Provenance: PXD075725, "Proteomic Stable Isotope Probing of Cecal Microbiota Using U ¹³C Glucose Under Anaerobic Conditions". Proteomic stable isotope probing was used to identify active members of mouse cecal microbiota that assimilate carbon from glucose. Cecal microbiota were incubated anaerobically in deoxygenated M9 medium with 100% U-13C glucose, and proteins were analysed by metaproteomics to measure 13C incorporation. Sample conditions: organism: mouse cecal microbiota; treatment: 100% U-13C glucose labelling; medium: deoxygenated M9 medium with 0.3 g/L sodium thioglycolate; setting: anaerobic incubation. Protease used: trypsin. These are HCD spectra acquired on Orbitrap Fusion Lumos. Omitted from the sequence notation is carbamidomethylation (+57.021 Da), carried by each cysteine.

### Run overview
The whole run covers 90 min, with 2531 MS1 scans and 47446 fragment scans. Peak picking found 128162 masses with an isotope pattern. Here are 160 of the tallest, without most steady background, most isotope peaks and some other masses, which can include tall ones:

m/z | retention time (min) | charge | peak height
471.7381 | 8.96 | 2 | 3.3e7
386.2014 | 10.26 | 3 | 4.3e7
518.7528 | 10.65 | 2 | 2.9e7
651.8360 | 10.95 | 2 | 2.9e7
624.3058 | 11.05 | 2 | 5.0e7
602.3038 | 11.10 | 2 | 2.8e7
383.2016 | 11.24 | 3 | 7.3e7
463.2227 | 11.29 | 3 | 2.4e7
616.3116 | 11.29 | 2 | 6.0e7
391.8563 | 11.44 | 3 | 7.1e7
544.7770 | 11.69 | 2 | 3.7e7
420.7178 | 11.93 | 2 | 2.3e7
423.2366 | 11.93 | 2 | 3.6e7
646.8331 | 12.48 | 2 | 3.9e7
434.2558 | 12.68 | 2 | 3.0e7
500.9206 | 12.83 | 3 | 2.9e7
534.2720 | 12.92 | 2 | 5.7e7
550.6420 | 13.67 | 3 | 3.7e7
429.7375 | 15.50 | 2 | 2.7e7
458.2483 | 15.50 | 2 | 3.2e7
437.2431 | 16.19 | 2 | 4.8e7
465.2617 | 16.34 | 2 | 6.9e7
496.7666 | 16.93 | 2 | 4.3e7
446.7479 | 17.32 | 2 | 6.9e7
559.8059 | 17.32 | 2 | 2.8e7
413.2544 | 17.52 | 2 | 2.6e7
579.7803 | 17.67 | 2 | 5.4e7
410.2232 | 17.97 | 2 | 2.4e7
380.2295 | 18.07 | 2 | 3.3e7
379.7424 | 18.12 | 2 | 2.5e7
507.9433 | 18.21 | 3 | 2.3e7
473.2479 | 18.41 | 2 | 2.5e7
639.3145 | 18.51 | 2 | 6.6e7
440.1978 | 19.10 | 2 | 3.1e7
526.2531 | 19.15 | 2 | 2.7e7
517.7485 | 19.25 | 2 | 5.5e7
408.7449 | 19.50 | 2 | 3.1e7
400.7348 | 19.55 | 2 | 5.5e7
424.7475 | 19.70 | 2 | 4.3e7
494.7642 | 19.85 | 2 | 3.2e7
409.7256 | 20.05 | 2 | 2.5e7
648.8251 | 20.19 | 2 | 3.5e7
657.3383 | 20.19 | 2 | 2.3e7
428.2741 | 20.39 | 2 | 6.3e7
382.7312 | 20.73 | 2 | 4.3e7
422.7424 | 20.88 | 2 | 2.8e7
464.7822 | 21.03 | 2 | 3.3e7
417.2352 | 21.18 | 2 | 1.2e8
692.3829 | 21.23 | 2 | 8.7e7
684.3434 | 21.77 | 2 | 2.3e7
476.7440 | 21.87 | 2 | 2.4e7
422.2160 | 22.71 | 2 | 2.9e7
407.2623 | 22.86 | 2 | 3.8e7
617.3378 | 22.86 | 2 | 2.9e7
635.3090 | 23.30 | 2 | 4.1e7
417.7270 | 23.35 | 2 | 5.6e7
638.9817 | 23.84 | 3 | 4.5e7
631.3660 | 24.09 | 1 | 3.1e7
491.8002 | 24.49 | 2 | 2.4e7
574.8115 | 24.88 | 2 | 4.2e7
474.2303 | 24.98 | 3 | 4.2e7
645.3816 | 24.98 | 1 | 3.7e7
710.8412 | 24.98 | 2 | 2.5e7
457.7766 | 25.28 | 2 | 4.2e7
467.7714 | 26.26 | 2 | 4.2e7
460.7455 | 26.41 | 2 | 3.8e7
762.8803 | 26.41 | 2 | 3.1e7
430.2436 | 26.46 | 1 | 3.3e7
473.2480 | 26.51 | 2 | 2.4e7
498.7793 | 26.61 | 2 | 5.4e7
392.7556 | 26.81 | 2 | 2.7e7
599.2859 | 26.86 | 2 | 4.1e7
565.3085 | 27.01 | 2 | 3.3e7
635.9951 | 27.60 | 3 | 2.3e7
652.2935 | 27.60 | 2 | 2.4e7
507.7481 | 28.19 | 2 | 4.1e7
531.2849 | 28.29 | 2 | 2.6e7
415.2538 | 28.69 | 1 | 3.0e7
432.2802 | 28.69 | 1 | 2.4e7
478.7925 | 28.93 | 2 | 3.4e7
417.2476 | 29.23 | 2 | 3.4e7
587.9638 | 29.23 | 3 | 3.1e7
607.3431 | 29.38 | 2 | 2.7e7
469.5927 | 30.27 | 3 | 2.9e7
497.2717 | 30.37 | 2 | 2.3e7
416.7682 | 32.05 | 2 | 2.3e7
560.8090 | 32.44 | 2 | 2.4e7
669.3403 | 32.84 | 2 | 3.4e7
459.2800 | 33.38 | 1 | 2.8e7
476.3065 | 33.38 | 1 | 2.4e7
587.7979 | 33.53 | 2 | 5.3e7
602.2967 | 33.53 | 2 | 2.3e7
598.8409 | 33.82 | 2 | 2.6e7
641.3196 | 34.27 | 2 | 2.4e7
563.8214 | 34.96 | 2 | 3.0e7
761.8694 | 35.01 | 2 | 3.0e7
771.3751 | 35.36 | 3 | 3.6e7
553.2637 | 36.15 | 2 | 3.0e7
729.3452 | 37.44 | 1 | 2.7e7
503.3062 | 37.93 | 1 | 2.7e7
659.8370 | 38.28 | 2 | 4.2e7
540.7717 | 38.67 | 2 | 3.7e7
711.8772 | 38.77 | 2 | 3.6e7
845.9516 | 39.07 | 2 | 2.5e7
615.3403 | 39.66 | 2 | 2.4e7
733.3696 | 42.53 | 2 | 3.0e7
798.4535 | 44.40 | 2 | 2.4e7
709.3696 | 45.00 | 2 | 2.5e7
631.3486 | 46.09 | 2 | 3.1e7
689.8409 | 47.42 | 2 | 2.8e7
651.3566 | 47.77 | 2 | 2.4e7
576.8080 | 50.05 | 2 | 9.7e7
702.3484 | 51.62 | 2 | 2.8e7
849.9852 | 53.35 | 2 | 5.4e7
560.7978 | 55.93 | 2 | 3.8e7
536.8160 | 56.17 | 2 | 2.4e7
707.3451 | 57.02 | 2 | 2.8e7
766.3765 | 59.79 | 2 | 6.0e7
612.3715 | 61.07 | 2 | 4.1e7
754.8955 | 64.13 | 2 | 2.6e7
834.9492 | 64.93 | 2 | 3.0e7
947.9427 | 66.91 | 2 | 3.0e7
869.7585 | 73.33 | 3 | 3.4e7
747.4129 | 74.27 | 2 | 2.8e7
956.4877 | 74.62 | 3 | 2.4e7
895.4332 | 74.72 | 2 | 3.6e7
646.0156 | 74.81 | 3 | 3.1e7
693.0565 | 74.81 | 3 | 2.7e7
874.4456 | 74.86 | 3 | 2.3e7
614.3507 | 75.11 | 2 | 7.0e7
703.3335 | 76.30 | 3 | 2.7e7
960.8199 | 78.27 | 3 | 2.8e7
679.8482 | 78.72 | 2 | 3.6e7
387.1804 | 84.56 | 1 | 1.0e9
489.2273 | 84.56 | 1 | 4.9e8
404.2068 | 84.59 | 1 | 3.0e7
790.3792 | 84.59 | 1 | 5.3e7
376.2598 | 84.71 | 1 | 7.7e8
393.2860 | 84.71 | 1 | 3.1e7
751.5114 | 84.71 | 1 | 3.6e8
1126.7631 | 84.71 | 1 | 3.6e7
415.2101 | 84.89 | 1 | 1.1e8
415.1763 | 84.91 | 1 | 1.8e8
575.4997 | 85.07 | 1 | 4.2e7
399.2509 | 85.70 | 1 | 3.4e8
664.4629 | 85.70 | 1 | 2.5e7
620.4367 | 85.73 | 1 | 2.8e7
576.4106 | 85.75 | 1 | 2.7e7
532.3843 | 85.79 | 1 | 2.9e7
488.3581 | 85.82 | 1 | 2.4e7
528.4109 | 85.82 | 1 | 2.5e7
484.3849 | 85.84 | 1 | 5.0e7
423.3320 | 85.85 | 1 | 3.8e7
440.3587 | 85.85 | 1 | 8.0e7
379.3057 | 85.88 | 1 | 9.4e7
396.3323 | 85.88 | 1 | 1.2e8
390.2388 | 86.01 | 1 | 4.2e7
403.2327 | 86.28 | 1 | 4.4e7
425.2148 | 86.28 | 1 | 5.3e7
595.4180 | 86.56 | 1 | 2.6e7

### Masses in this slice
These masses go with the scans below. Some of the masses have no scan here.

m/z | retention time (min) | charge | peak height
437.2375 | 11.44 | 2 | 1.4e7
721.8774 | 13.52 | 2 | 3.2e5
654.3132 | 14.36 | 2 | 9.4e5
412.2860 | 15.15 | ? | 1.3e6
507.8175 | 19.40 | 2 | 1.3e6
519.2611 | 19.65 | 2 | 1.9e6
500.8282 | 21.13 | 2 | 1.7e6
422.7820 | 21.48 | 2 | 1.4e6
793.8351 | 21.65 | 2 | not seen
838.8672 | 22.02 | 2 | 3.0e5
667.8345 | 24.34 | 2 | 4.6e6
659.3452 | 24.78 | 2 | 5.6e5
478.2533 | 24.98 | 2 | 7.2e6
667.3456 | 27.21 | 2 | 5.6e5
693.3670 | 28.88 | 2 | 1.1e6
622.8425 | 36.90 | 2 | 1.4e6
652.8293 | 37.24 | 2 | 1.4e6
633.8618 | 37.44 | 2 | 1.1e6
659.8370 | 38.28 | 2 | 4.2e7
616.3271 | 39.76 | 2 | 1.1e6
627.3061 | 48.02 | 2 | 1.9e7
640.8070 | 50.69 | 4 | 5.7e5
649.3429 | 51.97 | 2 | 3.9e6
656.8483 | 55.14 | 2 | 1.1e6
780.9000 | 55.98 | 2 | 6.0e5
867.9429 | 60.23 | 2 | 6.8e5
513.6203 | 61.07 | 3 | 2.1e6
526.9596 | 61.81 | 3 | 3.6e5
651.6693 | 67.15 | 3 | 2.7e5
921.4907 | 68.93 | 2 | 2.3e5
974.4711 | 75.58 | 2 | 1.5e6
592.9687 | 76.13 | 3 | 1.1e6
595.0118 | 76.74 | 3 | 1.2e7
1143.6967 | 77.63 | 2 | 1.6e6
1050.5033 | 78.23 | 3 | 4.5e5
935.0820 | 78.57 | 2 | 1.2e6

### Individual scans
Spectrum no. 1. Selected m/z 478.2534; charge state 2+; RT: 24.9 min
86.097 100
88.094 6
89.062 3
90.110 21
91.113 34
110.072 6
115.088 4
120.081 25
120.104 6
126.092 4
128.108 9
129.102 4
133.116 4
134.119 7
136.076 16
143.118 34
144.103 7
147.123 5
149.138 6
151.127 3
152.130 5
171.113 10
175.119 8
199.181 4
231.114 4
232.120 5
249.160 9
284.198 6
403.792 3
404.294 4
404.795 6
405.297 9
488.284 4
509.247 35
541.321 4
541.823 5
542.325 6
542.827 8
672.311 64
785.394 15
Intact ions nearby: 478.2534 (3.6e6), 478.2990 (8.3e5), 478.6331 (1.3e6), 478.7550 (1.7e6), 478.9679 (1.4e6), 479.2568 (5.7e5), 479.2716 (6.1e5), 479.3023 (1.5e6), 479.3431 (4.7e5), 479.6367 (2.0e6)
What each peak is:
mz,ion
175.12,y1 +R
509.25,y4 +GNY
672.31,y5 +Y
785.39,y6 +I
171.11,b2 +GL
284.20,b3 +I
143.12,a2
86.10,imm(L/I)
136.08,imm(Y)
Match: GLIYGNYR
Probability: 95%
Other candidates: none found

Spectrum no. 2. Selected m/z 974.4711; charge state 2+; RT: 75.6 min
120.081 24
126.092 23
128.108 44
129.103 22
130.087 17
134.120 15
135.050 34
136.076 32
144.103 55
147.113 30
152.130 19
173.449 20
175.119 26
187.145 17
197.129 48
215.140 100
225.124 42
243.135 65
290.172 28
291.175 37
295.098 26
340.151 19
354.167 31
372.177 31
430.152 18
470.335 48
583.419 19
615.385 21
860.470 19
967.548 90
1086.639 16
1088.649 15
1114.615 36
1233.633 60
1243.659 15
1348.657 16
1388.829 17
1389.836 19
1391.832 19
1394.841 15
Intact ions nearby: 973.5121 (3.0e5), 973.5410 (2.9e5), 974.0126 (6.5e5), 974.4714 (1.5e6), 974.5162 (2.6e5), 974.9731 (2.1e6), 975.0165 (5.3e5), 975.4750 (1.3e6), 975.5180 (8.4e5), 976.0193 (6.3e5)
What each peak is:
mz,ion
147.11,y1 +K
615.39,y6
860.47,y8 +NM
1233.63,y11 +PFQ(deam)
1348.66,y12 +D
129.10,y1-H2O
130.09,y1-NH3
340.15,b3-H2O
120.08,imm(F)
Match: EVELEDPFQ(deam)NMGAQLVK
Probability: 85%
Other candidates: none found

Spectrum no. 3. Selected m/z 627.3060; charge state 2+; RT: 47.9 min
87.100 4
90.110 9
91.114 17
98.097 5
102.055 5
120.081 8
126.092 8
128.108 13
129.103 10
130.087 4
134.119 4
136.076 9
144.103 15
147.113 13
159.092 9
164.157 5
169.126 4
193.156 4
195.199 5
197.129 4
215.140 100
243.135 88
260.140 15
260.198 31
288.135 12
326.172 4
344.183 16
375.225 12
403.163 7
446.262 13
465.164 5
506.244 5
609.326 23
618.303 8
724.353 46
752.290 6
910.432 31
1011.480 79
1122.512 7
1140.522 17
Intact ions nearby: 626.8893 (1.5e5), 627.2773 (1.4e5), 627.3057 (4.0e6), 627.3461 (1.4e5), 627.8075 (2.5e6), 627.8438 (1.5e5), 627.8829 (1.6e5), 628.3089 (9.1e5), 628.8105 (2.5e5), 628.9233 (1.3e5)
What each peak is:
mz,ion
147.11,y1 +K
260.20,y2 +L
375.23,y3 +D
446.26,y4 +A
609.33,y5 +Y
724.35,y6 +D
910.43,y7 +W
1011.48,y8 +T
506.24,y8^2+
1140.52,y9 +E
243.14,b2 +IE
344.18,b3 +T
129.10,y1-H2O
130.09,y1-NH3
1122.51,y9-H2O
326.17,b3-H2O
215.14,a2
618.30,precursor-H2O^2+
260.14,internal TW-CO
288.14,internal TW
403.16,internal TWD
465.16,internal DYAD
102.06,imm(E)
136.08,imm(Y)
159.09,imm(W)
Match: IETWDYADLK
Probability: 99%
Other candidates: none found

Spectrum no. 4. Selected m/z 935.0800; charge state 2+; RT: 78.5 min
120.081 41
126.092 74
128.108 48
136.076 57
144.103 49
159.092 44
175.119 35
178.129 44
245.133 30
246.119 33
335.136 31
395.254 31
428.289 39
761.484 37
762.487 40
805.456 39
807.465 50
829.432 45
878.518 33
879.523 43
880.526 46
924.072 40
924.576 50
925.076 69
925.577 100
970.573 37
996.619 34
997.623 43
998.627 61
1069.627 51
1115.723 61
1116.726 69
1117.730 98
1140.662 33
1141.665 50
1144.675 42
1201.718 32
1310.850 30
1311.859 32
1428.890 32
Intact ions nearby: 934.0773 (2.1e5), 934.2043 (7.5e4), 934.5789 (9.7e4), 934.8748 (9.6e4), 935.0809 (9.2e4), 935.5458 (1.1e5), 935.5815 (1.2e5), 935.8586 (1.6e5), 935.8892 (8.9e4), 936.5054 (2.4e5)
What each peak is: no ion series assigned
Match: not identified

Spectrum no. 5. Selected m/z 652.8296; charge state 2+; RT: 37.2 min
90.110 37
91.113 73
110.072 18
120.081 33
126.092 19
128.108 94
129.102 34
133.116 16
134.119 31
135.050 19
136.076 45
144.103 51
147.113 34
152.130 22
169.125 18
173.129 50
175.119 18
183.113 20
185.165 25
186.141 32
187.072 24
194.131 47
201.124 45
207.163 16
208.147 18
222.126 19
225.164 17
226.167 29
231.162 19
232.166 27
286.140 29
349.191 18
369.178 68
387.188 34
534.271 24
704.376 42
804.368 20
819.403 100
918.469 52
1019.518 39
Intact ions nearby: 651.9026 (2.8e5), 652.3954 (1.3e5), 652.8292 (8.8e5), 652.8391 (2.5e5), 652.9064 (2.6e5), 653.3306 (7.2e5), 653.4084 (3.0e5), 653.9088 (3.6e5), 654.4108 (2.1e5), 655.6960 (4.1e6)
What each peak is:
mz,ion
147.11,y1 +K
349.19,y3 +AM
534.27,y5 +NA
704.38,y7 +GI
819.40,y8 +D
918.47,y9 +V
1019.52,y10 +T
187.07,b2 +AD
286.14,b3 +V
387.19,b4 +T
129.10,y1-H2O
369.18,b4-H2O
Match: ADVTVDGINAAMK
Probability: 99%
Other candidates: none found

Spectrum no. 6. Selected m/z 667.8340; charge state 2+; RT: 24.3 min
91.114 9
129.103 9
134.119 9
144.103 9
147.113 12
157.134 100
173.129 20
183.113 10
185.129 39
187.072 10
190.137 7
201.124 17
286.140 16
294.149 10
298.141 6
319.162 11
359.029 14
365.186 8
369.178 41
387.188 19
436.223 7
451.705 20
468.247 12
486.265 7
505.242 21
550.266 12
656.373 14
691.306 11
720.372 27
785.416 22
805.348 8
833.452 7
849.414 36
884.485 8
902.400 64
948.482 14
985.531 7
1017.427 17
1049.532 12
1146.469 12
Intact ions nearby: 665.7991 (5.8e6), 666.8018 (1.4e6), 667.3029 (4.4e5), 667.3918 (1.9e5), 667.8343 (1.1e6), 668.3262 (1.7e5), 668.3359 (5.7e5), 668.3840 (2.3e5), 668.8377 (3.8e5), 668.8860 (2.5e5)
What each peak is: no ion series assigned
Match: unassigned

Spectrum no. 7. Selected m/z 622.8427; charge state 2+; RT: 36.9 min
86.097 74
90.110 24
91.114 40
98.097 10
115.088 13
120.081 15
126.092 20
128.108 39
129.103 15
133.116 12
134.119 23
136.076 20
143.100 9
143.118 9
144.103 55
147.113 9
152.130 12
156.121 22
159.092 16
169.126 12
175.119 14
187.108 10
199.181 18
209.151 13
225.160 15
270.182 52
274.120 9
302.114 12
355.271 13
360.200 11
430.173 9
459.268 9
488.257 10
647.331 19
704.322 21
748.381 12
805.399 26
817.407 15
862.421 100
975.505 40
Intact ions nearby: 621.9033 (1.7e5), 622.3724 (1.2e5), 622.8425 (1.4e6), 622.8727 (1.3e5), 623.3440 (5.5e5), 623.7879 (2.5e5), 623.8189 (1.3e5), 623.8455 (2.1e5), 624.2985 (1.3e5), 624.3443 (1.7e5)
What each peak is:
mz,ion
175.12,y1 +R
360.20,y3 +GQ
459.27,y4 +V
647.33,y6 +GM
748.38,y7 +T
805.40,y8 +G
862.42,y9 +G
975.51,y10 +L
488.26,y10^2+
270.18,b3 +VGI
129.10,a2
86.10,imm(L/I)
Match: VGILGGTGMVGQR
Probability: 99%
Other candidates: none found

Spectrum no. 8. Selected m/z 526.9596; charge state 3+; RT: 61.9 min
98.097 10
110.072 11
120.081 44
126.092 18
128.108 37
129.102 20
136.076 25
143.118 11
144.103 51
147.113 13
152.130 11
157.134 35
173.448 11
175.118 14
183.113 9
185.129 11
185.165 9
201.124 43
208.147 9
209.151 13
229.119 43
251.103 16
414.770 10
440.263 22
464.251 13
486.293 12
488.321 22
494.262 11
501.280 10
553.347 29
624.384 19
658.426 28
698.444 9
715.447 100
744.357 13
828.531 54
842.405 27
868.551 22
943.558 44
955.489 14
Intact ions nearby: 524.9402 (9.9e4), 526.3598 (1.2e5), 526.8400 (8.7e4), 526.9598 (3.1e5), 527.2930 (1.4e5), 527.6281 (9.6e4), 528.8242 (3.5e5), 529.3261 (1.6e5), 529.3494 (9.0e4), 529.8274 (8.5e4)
What each peak is:
mz,ion
147.11,y1 +K
440.26,y4 +GHV
553.35,y5 +L
624.38,y6 +A
842.41,b7
955.49,b8 +L
129.10,y1-H2O
251.10,a2
110.07,imm(H)
136.08,imm(Y)
Match: DYIHVVDLALGHVK
Probability: 90%
Other candidates: none found

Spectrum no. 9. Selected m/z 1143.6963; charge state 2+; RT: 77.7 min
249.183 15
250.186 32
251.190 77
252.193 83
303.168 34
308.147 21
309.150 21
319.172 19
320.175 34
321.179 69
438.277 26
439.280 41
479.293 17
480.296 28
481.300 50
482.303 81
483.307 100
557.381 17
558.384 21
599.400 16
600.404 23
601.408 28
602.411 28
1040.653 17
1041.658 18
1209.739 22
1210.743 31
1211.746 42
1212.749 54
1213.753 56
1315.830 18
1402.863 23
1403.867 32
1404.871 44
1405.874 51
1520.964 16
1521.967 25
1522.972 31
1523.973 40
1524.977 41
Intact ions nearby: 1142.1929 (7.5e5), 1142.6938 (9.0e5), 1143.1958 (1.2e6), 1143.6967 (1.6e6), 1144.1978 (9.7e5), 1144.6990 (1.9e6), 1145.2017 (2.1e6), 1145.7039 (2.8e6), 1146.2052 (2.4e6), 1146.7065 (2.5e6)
What each peak is: no ion series assigned
Match: no confident match

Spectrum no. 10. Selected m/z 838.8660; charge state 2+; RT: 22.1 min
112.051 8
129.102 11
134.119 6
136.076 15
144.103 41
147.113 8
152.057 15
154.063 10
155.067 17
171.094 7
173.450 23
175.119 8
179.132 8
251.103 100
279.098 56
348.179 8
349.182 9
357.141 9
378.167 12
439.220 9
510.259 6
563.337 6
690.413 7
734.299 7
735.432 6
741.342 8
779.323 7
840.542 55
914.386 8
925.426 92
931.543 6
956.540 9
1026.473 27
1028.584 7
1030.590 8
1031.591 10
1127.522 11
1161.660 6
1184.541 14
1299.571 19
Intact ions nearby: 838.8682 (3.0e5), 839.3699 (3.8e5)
What each peak is:
mz,ion
147.11,y1 +K
439.22,y3 +YE
510.26,y4 +A
741.34,y7 +GSS
925.43,y9 +PS
1026.47,y10 +T
1127.52,y11 +T
1184.54,y12 +G
1299.57,y13 +D
279.10,b2 +DY
378.17,b3 +V
129.10,y1-H2O
734.30,b7-H2O
251.10,a2
136.08,imm(Y)
Match: DYVDGTTPSGSSAYEK
Probability: 99%
Other candidates: none found

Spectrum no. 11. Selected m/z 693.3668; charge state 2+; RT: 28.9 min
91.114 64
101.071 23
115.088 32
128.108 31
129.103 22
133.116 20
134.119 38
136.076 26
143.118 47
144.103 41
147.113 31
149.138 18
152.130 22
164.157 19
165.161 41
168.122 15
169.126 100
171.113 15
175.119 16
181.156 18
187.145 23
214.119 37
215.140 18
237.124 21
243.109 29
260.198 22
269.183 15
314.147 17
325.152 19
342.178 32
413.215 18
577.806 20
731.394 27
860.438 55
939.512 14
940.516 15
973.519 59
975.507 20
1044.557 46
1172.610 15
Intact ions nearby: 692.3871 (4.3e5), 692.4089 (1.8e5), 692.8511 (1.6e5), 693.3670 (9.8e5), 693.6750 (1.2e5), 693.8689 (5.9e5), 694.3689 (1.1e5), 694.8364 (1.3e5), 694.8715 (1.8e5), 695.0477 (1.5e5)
What each peak is:
mz,ion
147.11,y1 +K
260.20,y2 +I
731.39,y6
860.44,y7 +E
973.52,y8 +L
1044.56,y9 +A
1172.61,y10 +Q
214.12,b2 +VN
342.18,b3 +Q
413.22,b4 +A
129.10,y1-H2O
577.81,y10-H2O^2+
325.15,b3-NH3
314.15,internal NQA
101.07,imm(Q)
Match: VNQALENDEIIK
Probability: 99%
Other candidates: none found

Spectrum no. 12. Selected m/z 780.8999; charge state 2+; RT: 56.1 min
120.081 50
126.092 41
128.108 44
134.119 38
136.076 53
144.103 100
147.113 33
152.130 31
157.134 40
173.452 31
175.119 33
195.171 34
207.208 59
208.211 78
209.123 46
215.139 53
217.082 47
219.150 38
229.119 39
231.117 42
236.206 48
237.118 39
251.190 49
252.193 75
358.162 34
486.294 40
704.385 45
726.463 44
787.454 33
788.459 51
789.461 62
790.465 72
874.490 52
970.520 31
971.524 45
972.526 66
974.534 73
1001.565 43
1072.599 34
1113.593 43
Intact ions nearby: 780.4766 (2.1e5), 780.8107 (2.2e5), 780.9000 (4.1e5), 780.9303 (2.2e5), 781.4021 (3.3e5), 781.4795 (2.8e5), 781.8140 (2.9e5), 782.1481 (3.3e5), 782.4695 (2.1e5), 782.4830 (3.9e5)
What each peak is:
mz,ion
147.11,y1 +K
1001.57,y9
1072.60,y10 +A
229.12,b2 +LD
358.16,b3 +E
Match: LDEMAGTIQNDILK
Probability: 90%
Other candidates: none found

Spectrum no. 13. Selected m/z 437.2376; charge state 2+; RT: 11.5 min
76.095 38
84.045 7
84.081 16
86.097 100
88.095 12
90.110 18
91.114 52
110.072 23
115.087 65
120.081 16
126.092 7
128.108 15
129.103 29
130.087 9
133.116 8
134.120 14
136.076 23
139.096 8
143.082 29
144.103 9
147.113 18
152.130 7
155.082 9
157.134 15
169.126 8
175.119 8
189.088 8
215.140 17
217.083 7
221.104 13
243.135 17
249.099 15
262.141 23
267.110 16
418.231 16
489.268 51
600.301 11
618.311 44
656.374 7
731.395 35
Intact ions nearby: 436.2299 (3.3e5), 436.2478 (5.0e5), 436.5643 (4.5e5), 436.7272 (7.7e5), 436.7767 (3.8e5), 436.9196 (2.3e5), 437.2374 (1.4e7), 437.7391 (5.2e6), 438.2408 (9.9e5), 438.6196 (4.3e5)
What each peak is:
mz,ion
147.11,y1 +K
262.14,y2 +D
418.23,y4 +GV
489.27,y5 +A
618.31,y6 +E
731.40,y7 +L
143.08,b2 +AA
129.10,y1-H2O
130.09,y1-NH3
600.30,y6-H2O
115.09,a2
215.14,internal LE-CO
243.14,internal LE
84.05,imm(E-H2O)
84.08,imm(K-NH3)
86.10,imm(L/I)
Match: AALEAGVDK
Probability: 99%
Other candidates: none found

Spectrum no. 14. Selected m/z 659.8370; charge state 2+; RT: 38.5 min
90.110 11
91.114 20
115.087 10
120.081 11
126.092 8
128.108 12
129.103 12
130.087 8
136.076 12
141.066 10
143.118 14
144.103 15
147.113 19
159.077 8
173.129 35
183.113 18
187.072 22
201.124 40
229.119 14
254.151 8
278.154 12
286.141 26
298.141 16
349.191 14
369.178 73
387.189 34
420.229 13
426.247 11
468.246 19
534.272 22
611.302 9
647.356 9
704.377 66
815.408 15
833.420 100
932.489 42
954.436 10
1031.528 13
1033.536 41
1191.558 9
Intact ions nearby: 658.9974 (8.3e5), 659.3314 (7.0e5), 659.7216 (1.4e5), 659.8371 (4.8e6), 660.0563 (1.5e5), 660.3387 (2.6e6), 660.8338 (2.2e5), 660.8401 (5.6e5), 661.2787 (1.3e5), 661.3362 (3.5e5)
What each peak is: no ion series assigned
Match: unknown

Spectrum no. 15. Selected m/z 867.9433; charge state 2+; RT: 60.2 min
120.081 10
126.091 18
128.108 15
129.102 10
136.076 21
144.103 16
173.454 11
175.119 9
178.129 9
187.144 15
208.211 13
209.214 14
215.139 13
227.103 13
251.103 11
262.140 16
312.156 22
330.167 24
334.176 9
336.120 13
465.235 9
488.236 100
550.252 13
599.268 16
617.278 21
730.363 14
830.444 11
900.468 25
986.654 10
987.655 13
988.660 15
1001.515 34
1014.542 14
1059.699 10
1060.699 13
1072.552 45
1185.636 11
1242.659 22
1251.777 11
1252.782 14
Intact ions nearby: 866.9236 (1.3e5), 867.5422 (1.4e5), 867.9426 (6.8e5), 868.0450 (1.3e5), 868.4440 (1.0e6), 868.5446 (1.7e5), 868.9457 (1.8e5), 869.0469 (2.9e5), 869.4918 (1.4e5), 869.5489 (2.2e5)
What each peak is:
mz,ion
262.14,y2 +DK
488.24,y4 +PE
617.28,y5 +Q(deam)
730.36,y6 +I
900.47,y8 +GL
1001.52,y9 +T
1072.55,y10 +A
1185.64,y11 +L
1242.66,y12 +G
215.14,b2 +LT
330.17,b3 +D
550.25,b5 +YG
129.10,y1-H2O
599.27,y5-H2O
312.16,b3-H2O
187.14,a2
227.10,internal Q(deam)P
334.18,internal YGL
336.12,internal DYG
136.08,imm(Y)
Match: LTDYGLATGLIQ(deam)PEDK
Probability: 99%
Other candidates: none found

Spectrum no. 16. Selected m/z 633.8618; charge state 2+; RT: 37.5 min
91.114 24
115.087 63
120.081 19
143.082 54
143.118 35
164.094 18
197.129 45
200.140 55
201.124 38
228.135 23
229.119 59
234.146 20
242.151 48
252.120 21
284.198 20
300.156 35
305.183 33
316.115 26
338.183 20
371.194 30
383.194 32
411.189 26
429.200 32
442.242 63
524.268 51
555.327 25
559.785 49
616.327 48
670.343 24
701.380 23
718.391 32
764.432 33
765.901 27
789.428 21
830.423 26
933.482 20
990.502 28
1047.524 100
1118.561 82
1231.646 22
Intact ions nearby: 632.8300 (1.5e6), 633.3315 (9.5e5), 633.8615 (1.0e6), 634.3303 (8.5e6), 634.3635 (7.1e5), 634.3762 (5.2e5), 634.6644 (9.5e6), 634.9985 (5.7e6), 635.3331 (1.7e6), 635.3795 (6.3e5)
What each peak is:
mz,ion
228.14,b2 +NL
411.19,b4-NH3
200.14,a2
Match: NLEAGANPIVLR
Probability: 60%
Other candidates: none found
Probable co-eluting peptide: AAVEEGIIAGGGSAYIHASK (3+), giving b2 143.08, y2 234.15, b3 242.15, y3 305.18, b4 371.19, y4 442.24, y5 555.33, b7 670.34, y6 718.39, y7 789.43, y9 933.48, y10 990.50, y11 1047.52, y12 1118.56, y13 1231.65

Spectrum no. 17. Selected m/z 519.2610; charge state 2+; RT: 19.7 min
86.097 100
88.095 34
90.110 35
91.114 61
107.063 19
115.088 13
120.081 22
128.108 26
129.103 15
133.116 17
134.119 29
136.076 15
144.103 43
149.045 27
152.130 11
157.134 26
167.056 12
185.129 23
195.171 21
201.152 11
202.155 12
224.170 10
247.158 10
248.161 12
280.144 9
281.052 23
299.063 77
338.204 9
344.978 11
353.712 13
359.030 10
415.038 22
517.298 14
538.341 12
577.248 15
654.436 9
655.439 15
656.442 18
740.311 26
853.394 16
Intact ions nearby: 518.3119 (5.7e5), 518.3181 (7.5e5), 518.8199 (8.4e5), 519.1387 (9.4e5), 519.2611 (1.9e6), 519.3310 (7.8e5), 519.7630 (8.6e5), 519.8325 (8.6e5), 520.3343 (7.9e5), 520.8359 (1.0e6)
What each peak is:
mz,ion
577.25,y5
740.31,y6 +Y
853.39,y7 +I
185.13,b2 +LA
129.10,y1-H2O
157.13,a2
86.10,imm(L/I)
136.08,imm(Y)
Match: LAIYADDEK
Probability: 90%
Other candidates: none found

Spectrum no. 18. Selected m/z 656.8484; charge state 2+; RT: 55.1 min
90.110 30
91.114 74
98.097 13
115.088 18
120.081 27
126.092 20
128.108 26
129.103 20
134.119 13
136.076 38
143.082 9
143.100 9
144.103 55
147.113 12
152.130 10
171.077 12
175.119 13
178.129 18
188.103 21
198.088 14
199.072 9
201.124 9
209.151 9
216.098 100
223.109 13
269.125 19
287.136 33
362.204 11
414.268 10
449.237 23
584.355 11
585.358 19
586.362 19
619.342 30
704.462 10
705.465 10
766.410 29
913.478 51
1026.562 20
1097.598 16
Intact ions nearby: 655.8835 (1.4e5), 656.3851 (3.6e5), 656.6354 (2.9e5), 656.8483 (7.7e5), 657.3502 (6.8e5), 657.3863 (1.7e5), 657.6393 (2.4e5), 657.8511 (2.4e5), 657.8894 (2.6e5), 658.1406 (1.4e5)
What each peak is:
mz,ion
147.11,y1 +K
362.20,y4 +GTG
449.24,y5 +S
619.34,y7 +GL
766.41,y8 +F
913.48,y9 +F
1026.56,y10 +I
1097.60,y11 +A
216.10,b2 +NT
287.14,b3 +A
129.10,y1-H2O
198.09,b2-H2O
199.07,b2-NH3
269.13,b3-H2O
188.10,a2
201.12,internal LS
120.08,imm(F)
Match: NTAIFFGLSGTGK
Probability: 99%
Other candidates: none found

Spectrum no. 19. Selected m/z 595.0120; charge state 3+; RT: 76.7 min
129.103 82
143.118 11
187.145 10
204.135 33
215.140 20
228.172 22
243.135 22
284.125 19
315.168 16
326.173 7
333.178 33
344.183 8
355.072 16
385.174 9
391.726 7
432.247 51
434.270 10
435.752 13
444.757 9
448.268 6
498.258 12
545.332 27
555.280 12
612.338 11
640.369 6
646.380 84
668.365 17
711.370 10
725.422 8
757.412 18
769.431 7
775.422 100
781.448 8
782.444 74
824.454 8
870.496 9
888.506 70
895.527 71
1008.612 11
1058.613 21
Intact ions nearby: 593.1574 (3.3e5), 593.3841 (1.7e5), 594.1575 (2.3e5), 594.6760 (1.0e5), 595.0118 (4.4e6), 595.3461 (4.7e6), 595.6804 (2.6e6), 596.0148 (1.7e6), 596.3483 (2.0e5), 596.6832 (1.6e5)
What each peak is:
mz,ion
769.43,b8
870.50,b9 +T
129.10,y1-H2O
143.12,a2
Match: IGIEGSVLTHKPTGKDK as its M+3 isotope
Probability: 35%
Other candidates: none found

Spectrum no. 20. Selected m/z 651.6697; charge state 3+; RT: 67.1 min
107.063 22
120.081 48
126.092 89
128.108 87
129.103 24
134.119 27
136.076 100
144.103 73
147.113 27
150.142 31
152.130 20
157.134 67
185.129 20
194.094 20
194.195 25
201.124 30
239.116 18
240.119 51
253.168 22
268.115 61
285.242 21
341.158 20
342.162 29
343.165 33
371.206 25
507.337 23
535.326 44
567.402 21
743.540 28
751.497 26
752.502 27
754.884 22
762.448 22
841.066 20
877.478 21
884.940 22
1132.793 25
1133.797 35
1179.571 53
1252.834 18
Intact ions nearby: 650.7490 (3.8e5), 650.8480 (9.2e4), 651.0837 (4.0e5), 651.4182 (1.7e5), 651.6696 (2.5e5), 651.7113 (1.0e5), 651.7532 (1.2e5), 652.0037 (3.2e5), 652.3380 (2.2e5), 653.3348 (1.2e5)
What each peak is:
mz,ion
147.11,y1 +K
535.33,y5
762.45,y7 +NI
877.48,y8 +D
754.88,y13^2+
884.94,y15^2+ +YP
185.13,b2 +AL
129.10,y1-H2O
157.13,a2
120.08,imm(F)
136.08,imm(Y)
Match: ALYPHMTVYDNIAFGLK
Probability: 90%
Other candidates: none found

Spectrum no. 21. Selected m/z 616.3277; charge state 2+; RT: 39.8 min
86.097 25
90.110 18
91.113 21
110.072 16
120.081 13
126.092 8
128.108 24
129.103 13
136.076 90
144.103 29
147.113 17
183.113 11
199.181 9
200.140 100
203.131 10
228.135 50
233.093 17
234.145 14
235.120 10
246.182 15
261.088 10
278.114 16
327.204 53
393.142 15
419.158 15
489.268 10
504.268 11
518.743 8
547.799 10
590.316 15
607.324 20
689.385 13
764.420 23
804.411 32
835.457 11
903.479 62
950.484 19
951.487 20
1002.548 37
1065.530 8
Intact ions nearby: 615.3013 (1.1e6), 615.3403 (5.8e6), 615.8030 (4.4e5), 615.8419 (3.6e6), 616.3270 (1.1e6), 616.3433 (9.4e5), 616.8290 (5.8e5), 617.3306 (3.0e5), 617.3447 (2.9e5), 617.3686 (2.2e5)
What each peak is:
mz,ion
147.11,y1 +K
234.15,y2 +S
547.80,y9^2+
235.12,b2 +HP
129.10,y1-H2O
607.32,precursor-H2O^2+
86.10,imm(L/I)
110.07,imm(H)
120.08,imm(F)
Match: HPFDQFIISK
Probability: 65%
Other candidates: none found

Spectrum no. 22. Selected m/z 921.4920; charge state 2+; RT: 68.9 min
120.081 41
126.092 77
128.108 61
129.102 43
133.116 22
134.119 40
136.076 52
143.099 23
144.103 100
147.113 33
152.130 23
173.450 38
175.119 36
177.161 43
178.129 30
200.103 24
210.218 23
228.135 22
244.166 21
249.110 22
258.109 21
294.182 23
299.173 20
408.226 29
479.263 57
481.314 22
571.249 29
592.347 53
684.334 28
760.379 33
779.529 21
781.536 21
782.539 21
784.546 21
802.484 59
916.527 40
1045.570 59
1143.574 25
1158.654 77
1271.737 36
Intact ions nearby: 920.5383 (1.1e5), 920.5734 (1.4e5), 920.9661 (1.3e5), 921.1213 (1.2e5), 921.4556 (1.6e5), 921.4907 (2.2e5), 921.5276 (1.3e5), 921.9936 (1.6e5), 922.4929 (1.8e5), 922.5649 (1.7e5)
What each peak is:
mz,ion
147.11,y1 +K
294.18,y2 +F
408.23,y3 +N
479.26,y4 +A
592.35,y5 +L
802.48,y7 +PI
916.53,y8 +N
1045.57,y9 +E
1158.65,y10 +I
1271.74,y11 +I
200.10,b3 +AGA
571.25,b7
684.33,b8 +I
129.10,y1-H2O
258.11,internal GAE
299.17,internal GQI
120.08,imm(F)
Match: AGAEGGQIIENPILANFK
Probability: 99%
Other candidates: none found

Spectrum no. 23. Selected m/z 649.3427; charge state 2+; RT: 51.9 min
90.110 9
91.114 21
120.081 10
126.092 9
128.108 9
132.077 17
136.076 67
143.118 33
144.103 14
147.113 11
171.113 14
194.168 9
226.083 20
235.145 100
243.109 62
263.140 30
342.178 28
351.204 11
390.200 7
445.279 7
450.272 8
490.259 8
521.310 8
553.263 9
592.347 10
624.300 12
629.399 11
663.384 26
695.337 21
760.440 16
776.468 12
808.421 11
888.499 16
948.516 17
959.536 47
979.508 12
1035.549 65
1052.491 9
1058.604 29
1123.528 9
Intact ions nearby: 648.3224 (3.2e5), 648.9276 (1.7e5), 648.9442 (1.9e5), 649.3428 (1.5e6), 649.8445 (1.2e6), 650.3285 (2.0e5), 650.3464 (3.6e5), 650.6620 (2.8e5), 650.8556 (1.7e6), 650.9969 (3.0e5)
What each peak is:
mz,ion
147.11,y1 +K
351.20,y3 +GF
450.27,y4 +V
521.31,y5 +A
592.35,y6 +A
663.38,y7 +A
776.47,y8 +I
948.52,y10 +GD
1035.55,y11 +S
263.14,b2 +VY
235.15,a2
143.12,internal AV-CO
171.11,internal AV
120.08,imm(F)
136.08,imm(Y)
Match: VYSGDIAAAVGFK
Probability: 99%
Other candidates: none found

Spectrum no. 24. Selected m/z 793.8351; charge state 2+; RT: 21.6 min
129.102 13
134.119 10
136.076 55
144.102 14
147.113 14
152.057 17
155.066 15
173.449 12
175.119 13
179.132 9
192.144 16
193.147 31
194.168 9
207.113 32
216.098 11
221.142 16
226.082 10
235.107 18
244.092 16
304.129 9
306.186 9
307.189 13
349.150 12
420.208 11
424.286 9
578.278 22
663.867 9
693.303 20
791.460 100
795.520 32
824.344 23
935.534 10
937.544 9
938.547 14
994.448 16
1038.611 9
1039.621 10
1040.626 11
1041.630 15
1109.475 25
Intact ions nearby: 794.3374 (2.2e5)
What each peak is: no ion series assigned
Match: none found

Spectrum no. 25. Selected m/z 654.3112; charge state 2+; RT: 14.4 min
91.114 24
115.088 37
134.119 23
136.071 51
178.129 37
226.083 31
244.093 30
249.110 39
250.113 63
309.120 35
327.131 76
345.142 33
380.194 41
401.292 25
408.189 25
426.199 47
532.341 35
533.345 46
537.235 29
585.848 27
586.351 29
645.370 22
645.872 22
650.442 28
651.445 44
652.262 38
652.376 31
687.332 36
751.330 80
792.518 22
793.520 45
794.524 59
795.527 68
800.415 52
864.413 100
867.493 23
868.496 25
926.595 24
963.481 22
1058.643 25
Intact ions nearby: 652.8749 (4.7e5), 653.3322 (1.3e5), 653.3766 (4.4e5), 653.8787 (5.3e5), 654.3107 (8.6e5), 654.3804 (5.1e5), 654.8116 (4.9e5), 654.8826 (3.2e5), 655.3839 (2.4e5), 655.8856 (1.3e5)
What each peak is:
mz,ion
537.24,y5
652.26,y6 +D
751.33,y7 +V
864.41,y8 +I
963.48,y9 +V
244.09,b2 +EN
345.14,b3 +T
687.33,y7-CH4SO
800.42,y8-CH4SO
226.08,b2-H2O
327.13,b3-H2O
426.20,b4-H2O
Match: ENTVIVDGM(ox)GEK
Probability: 99%
Other candidates: none found

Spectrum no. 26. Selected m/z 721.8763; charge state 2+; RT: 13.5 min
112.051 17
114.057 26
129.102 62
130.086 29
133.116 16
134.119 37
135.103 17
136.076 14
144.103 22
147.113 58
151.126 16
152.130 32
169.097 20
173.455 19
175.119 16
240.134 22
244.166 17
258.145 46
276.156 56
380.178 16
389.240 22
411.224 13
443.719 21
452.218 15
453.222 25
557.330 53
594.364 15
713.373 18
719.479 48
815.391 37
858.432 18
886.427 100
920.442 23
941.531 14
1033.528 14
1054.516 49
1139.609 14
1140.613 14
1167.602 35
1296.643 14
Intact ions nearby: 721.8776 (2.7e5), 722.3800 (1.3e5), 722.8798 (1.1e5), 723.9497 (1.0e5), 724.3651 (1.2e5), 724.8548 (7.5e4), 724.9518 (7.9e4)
What each peak is:
mz,ion
147.11,y1 +K
276.16,y2 +E
389.24,y3 +I
557.33,y5 +PA
815.39,b7
886.43,b8 +A
443.72,b8^2+
1054.52,b10 +PA
1167.60,b11 +I
1296.64,b12 +E
129.10,y1-H2O
130.09,y1-NH3
258.15,y2-H2O
858.43,a8
1139.61,a11
169.10,internal AP
240.13,internal APA
411.22,internal PAIE
1140.61,a11 isotope
Match: REEEATVAPAIEK
Probability: 90%
Other candidates: none found

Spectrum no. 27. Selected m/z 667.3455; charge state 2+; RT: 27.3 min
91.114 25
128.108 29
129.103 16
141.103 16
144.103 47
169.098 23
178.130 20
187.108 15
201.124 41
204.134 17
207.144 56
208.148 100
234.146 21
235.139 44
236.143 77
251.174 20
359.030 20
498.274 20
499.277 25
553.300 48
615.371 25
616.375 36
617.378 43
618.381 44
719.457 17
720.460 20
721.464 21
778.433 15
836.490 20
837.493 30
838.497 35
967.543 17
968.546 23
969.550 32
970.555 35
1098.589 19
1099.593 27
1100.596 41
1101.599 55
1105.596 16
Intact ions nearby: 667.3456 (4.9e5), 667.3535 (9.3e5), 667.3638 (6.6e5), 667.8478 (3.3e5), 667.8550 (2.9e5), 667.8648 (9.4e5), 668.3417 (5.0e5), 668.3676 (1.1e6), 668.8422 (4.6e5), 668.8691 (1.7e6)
What each peak is:
mz,ion
204.13,y2 +GK
187.11,b2 +VS
129.10,y1-H2O
169.10,b2-H2O
Match: VSATEDSIIVDGK
Probability: 60%
Other candidates: none found

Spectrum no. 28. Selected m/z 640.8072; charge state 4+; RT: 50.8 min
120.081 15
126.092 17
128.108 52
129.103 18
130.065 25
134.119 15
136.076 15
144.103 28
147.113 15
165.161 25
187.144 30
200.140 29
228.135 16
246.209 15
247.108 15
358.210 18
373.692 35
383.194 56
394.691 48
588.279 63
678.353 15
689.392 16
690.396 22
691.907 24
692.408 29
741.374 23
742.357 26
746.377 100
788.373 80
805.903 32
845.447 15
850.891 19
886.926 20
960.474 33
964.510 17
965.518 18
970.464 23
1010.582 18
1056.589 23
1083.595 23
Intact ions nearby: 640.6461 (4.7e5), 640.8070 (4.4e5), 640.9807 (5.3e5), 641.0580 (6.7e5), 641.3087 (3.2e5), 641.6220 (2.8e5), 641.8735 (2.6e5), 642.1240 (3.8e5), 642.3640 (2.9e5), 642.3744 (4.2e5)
What each peak is:
mz,ion
147.11,y1 +K
788.37,y7
394.69,y7^2+
678.35,b13^2+
886.93,b16^2+ +WCA
129.10,y1-H2O
120.08,imm(F)
Match: KIED(me)ISGFTHGVGWCAPQQGACK
Probability: 25%
Other candidates: KIE(me)DISGFTHGVGWCAPQQGACK, 15%
Same sequence; the site is what is uncertain.

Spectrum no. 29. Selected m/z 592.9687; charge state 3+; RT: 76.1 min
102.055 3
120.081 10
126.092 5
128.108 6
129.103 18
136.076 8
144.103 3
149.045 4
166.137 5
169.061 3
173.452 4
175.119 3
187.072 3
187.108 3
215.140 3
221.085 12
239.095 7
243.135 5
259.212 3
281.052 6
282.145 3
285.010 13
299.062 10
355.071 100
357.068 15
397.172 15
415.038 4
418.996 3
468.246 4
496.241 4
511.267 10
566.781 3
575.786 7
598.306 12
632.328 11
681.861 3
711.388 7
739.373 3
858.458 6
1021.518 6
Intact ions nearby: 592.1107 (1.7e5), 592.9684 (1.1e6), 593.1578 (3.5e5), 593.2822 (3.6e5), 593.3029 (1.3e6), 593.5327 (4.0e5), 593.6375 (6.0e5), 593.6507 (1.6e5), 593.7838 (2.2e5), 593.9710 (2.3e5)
What each peak is:
mz,ion
175.12,y1 +R
598.31,y6
711.39,y7 +I
858.46,y8 +F
1021.52,y9 +Y
575.79,y10^2+ +E
632.33,y11^2+ +L
681.86,y12^2+ +V
739.37,y13^2+ +D
187.07,b2 +EG
566.78,y10-H2O^2+
169.06,b2-H2O
282.15,b3-H2O
397.17,b4-H2O
496.24,b5-H2O
102.06,a1
120.08,imm(F)
136.08,imm(Y)
Match: EGLDVLEYFISAHGAR
Probability: 99%
Other candidates: none found

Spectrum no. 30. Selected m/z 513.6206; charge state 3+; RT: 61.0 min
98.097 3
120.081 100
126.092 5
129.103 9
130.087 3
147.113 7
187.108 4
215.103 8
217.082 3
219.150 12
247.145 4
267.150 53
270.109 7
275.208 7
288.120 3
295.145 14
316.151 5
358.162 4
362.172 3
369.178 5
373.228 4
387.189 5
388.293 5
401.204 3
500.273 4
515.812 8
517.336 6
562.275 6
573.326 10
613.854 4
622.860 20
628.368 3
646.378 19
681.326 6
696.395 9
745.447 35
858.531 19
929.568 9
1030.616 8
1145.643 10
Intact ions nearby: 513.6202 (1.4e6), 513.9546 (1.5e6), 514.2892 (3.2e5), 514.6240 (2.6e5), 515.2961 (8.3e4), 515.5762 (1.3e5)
What each peak is:
mz,ion
147.11,y1 +K
275.21,y2 +K
388.29,y3 +I
517.34,y4 +E
646.38,y5 +E
745.45,y6 +V
373.23,y6^2+
858.53,y7 +I
929.57,y8 +A
1030.62,y9 +T
515.81,y9^2+
1145.64,y10 +D
573.33,y10^2+
622.86,y11^2+ +V
696.40,y12^2+ +F
295.15,b2 +FF
681.33,b6
129.10,y1-H2O
130.09,y1-NH3
628.37,y5-H2O
613.85,y11-H2O^2+
267.15,a2
187.11,internal VD-CO
215.10,internal VD
217.08,internal DT
219.15,internal FV-CO
247.15,internal FV
270.11,internal DTA-H2O
288.12,internal DTA
316.15,internal VDT
358.16,internal VEE
362.17,internal FVD
387.19,internal VDTA
401.20,internal DTAI
500.27,internal EEIK
120.08,imm(F)
Match: FFVDTAIVEEIKK
Probability: 99%
Other candidates: none found

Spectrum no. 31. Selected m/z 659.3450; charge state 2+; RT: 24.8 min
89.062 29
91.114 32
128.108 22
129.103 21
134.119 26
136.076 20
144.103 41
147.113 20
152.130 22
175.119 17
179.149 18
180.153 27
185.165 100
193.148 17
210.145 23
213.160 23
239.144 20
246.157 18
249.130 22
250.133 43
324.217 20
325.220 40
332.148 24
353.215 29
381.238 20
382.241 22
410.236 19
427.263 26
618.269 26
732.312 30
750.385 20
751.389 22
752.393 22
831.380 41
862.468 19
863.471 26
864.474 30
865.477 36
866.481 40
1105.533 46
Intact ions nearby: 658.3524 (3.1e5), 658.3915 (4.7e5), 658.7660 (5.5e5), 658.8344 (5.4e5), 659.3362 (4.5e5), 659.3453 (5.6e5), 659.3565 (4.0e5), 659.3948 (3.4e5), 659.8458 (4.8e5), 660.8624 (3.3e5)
What each peak is:
mz,ion
147.11,y1 +K
1105.53,y11
213.16,b2 +VI
129.10,y1-H2O
185.17,a2
Match: VIGGNATDQALMK
Probability: 60%
Other candidates: none found

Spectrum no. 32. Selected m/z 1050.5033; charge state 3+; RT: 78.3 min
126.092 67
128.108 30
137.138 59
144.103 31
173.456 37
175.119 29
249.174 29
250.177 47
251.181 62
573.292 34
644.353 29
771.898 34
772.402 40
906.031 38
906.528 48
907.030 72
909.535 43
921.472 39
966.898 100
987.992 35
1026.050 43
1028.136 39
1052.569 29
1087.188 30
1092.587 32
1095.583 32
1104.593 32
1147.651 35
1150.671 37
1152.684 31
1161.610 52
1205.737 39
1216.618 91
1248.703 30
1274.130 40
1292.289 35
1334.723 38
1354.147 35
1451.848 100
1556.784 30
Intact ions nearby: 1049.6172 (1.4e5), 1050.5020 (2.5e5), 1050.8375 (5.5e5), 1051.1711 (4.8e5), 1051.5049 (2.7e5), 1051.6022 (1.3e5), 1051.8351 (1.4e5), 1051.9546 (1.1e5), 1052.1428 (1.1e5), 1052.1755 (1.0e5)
What each peak is:
mz,ion
175.12,y1 +R
573.29,y4 +FHN
771.90,y13^2+
1216.62,y21^2+
1274.13,y22^2+ +D
1354.15,y23^2+ +C
772.40,y13^2+ isotope
Match: ANGSLCDPTFILSCAPSNVICSVIFHNR
Probability: 60%
Other candidates: none found

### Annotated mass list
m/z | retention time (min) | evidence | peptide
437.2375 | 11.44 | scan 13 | AALEAGVDK
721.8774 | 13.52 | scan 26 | REEEATVAPAIEK
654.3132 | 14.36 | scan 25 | ENTVIVDGM(ox)GEK
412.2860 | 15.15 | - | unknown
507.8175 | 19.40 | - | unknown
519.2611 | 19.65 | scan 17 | LAIYADDEK
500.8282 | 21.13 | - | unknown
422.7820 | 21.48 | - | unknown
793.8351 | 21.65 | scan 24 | unknown
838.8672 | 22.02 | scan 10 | DYVDGTTPSGSSAYEK
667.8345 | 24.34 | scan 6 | unknown
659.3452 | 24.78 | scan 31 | VIGGNATDQALMK (uncertain)
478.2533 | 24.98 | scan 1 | GLIYGNYR
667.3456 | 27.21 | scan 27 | VSATEDSIIVDGK (uncertain)
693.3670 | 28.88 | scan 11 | VNQALENDEIIK
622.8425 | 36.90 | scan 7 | VGILGGTGMVGQR
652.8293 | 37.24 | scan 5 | ADVTVDGINAAMK
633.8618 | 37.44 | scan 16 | NLEAGANPIVLR (uncertain)
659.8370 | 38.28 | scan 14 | unknown
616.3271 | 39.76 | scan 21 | HPFDQFIISK (uncertain)
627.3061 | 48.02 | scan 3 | IETWDYADLK
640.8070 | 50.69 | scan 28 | KIED(me)ISGFTHGVGWCAPQQGACK (only a guess)
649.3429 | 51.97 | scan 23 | VYSGDIAAAVGFK
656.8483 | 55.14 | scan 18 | NTAIFFGLSGTGK
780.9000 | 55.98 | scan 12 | LDEMAGTIQNDILK
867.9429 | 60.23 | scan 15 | LTDYGLATGLIQ(deam)PEDK
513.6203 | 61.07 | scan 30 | FFVDTAIVEEIKK
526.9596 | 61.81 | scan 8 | DYIHVVDLALGHVK
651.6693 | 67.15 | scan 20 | ALYPHMTVYDNIAFGLK
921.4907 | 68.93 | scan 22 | AGAEGGQIIENPILANFK
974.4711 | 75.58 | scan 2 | EVELEDPFQ(deam)NMGAQLVK
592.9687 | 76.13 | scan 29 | EGLDVLEYFISAHGAR
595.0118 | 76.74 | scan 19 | IGIEGSVLTHKPTGKDK as its M+3 isotope (only a guess)
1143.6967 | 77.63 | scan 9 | unknown
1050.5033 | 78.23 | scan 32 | ANGSLCDPTFILSCAPSNVICSVIFHNR (uncertain)
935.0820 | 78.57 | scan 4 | unknown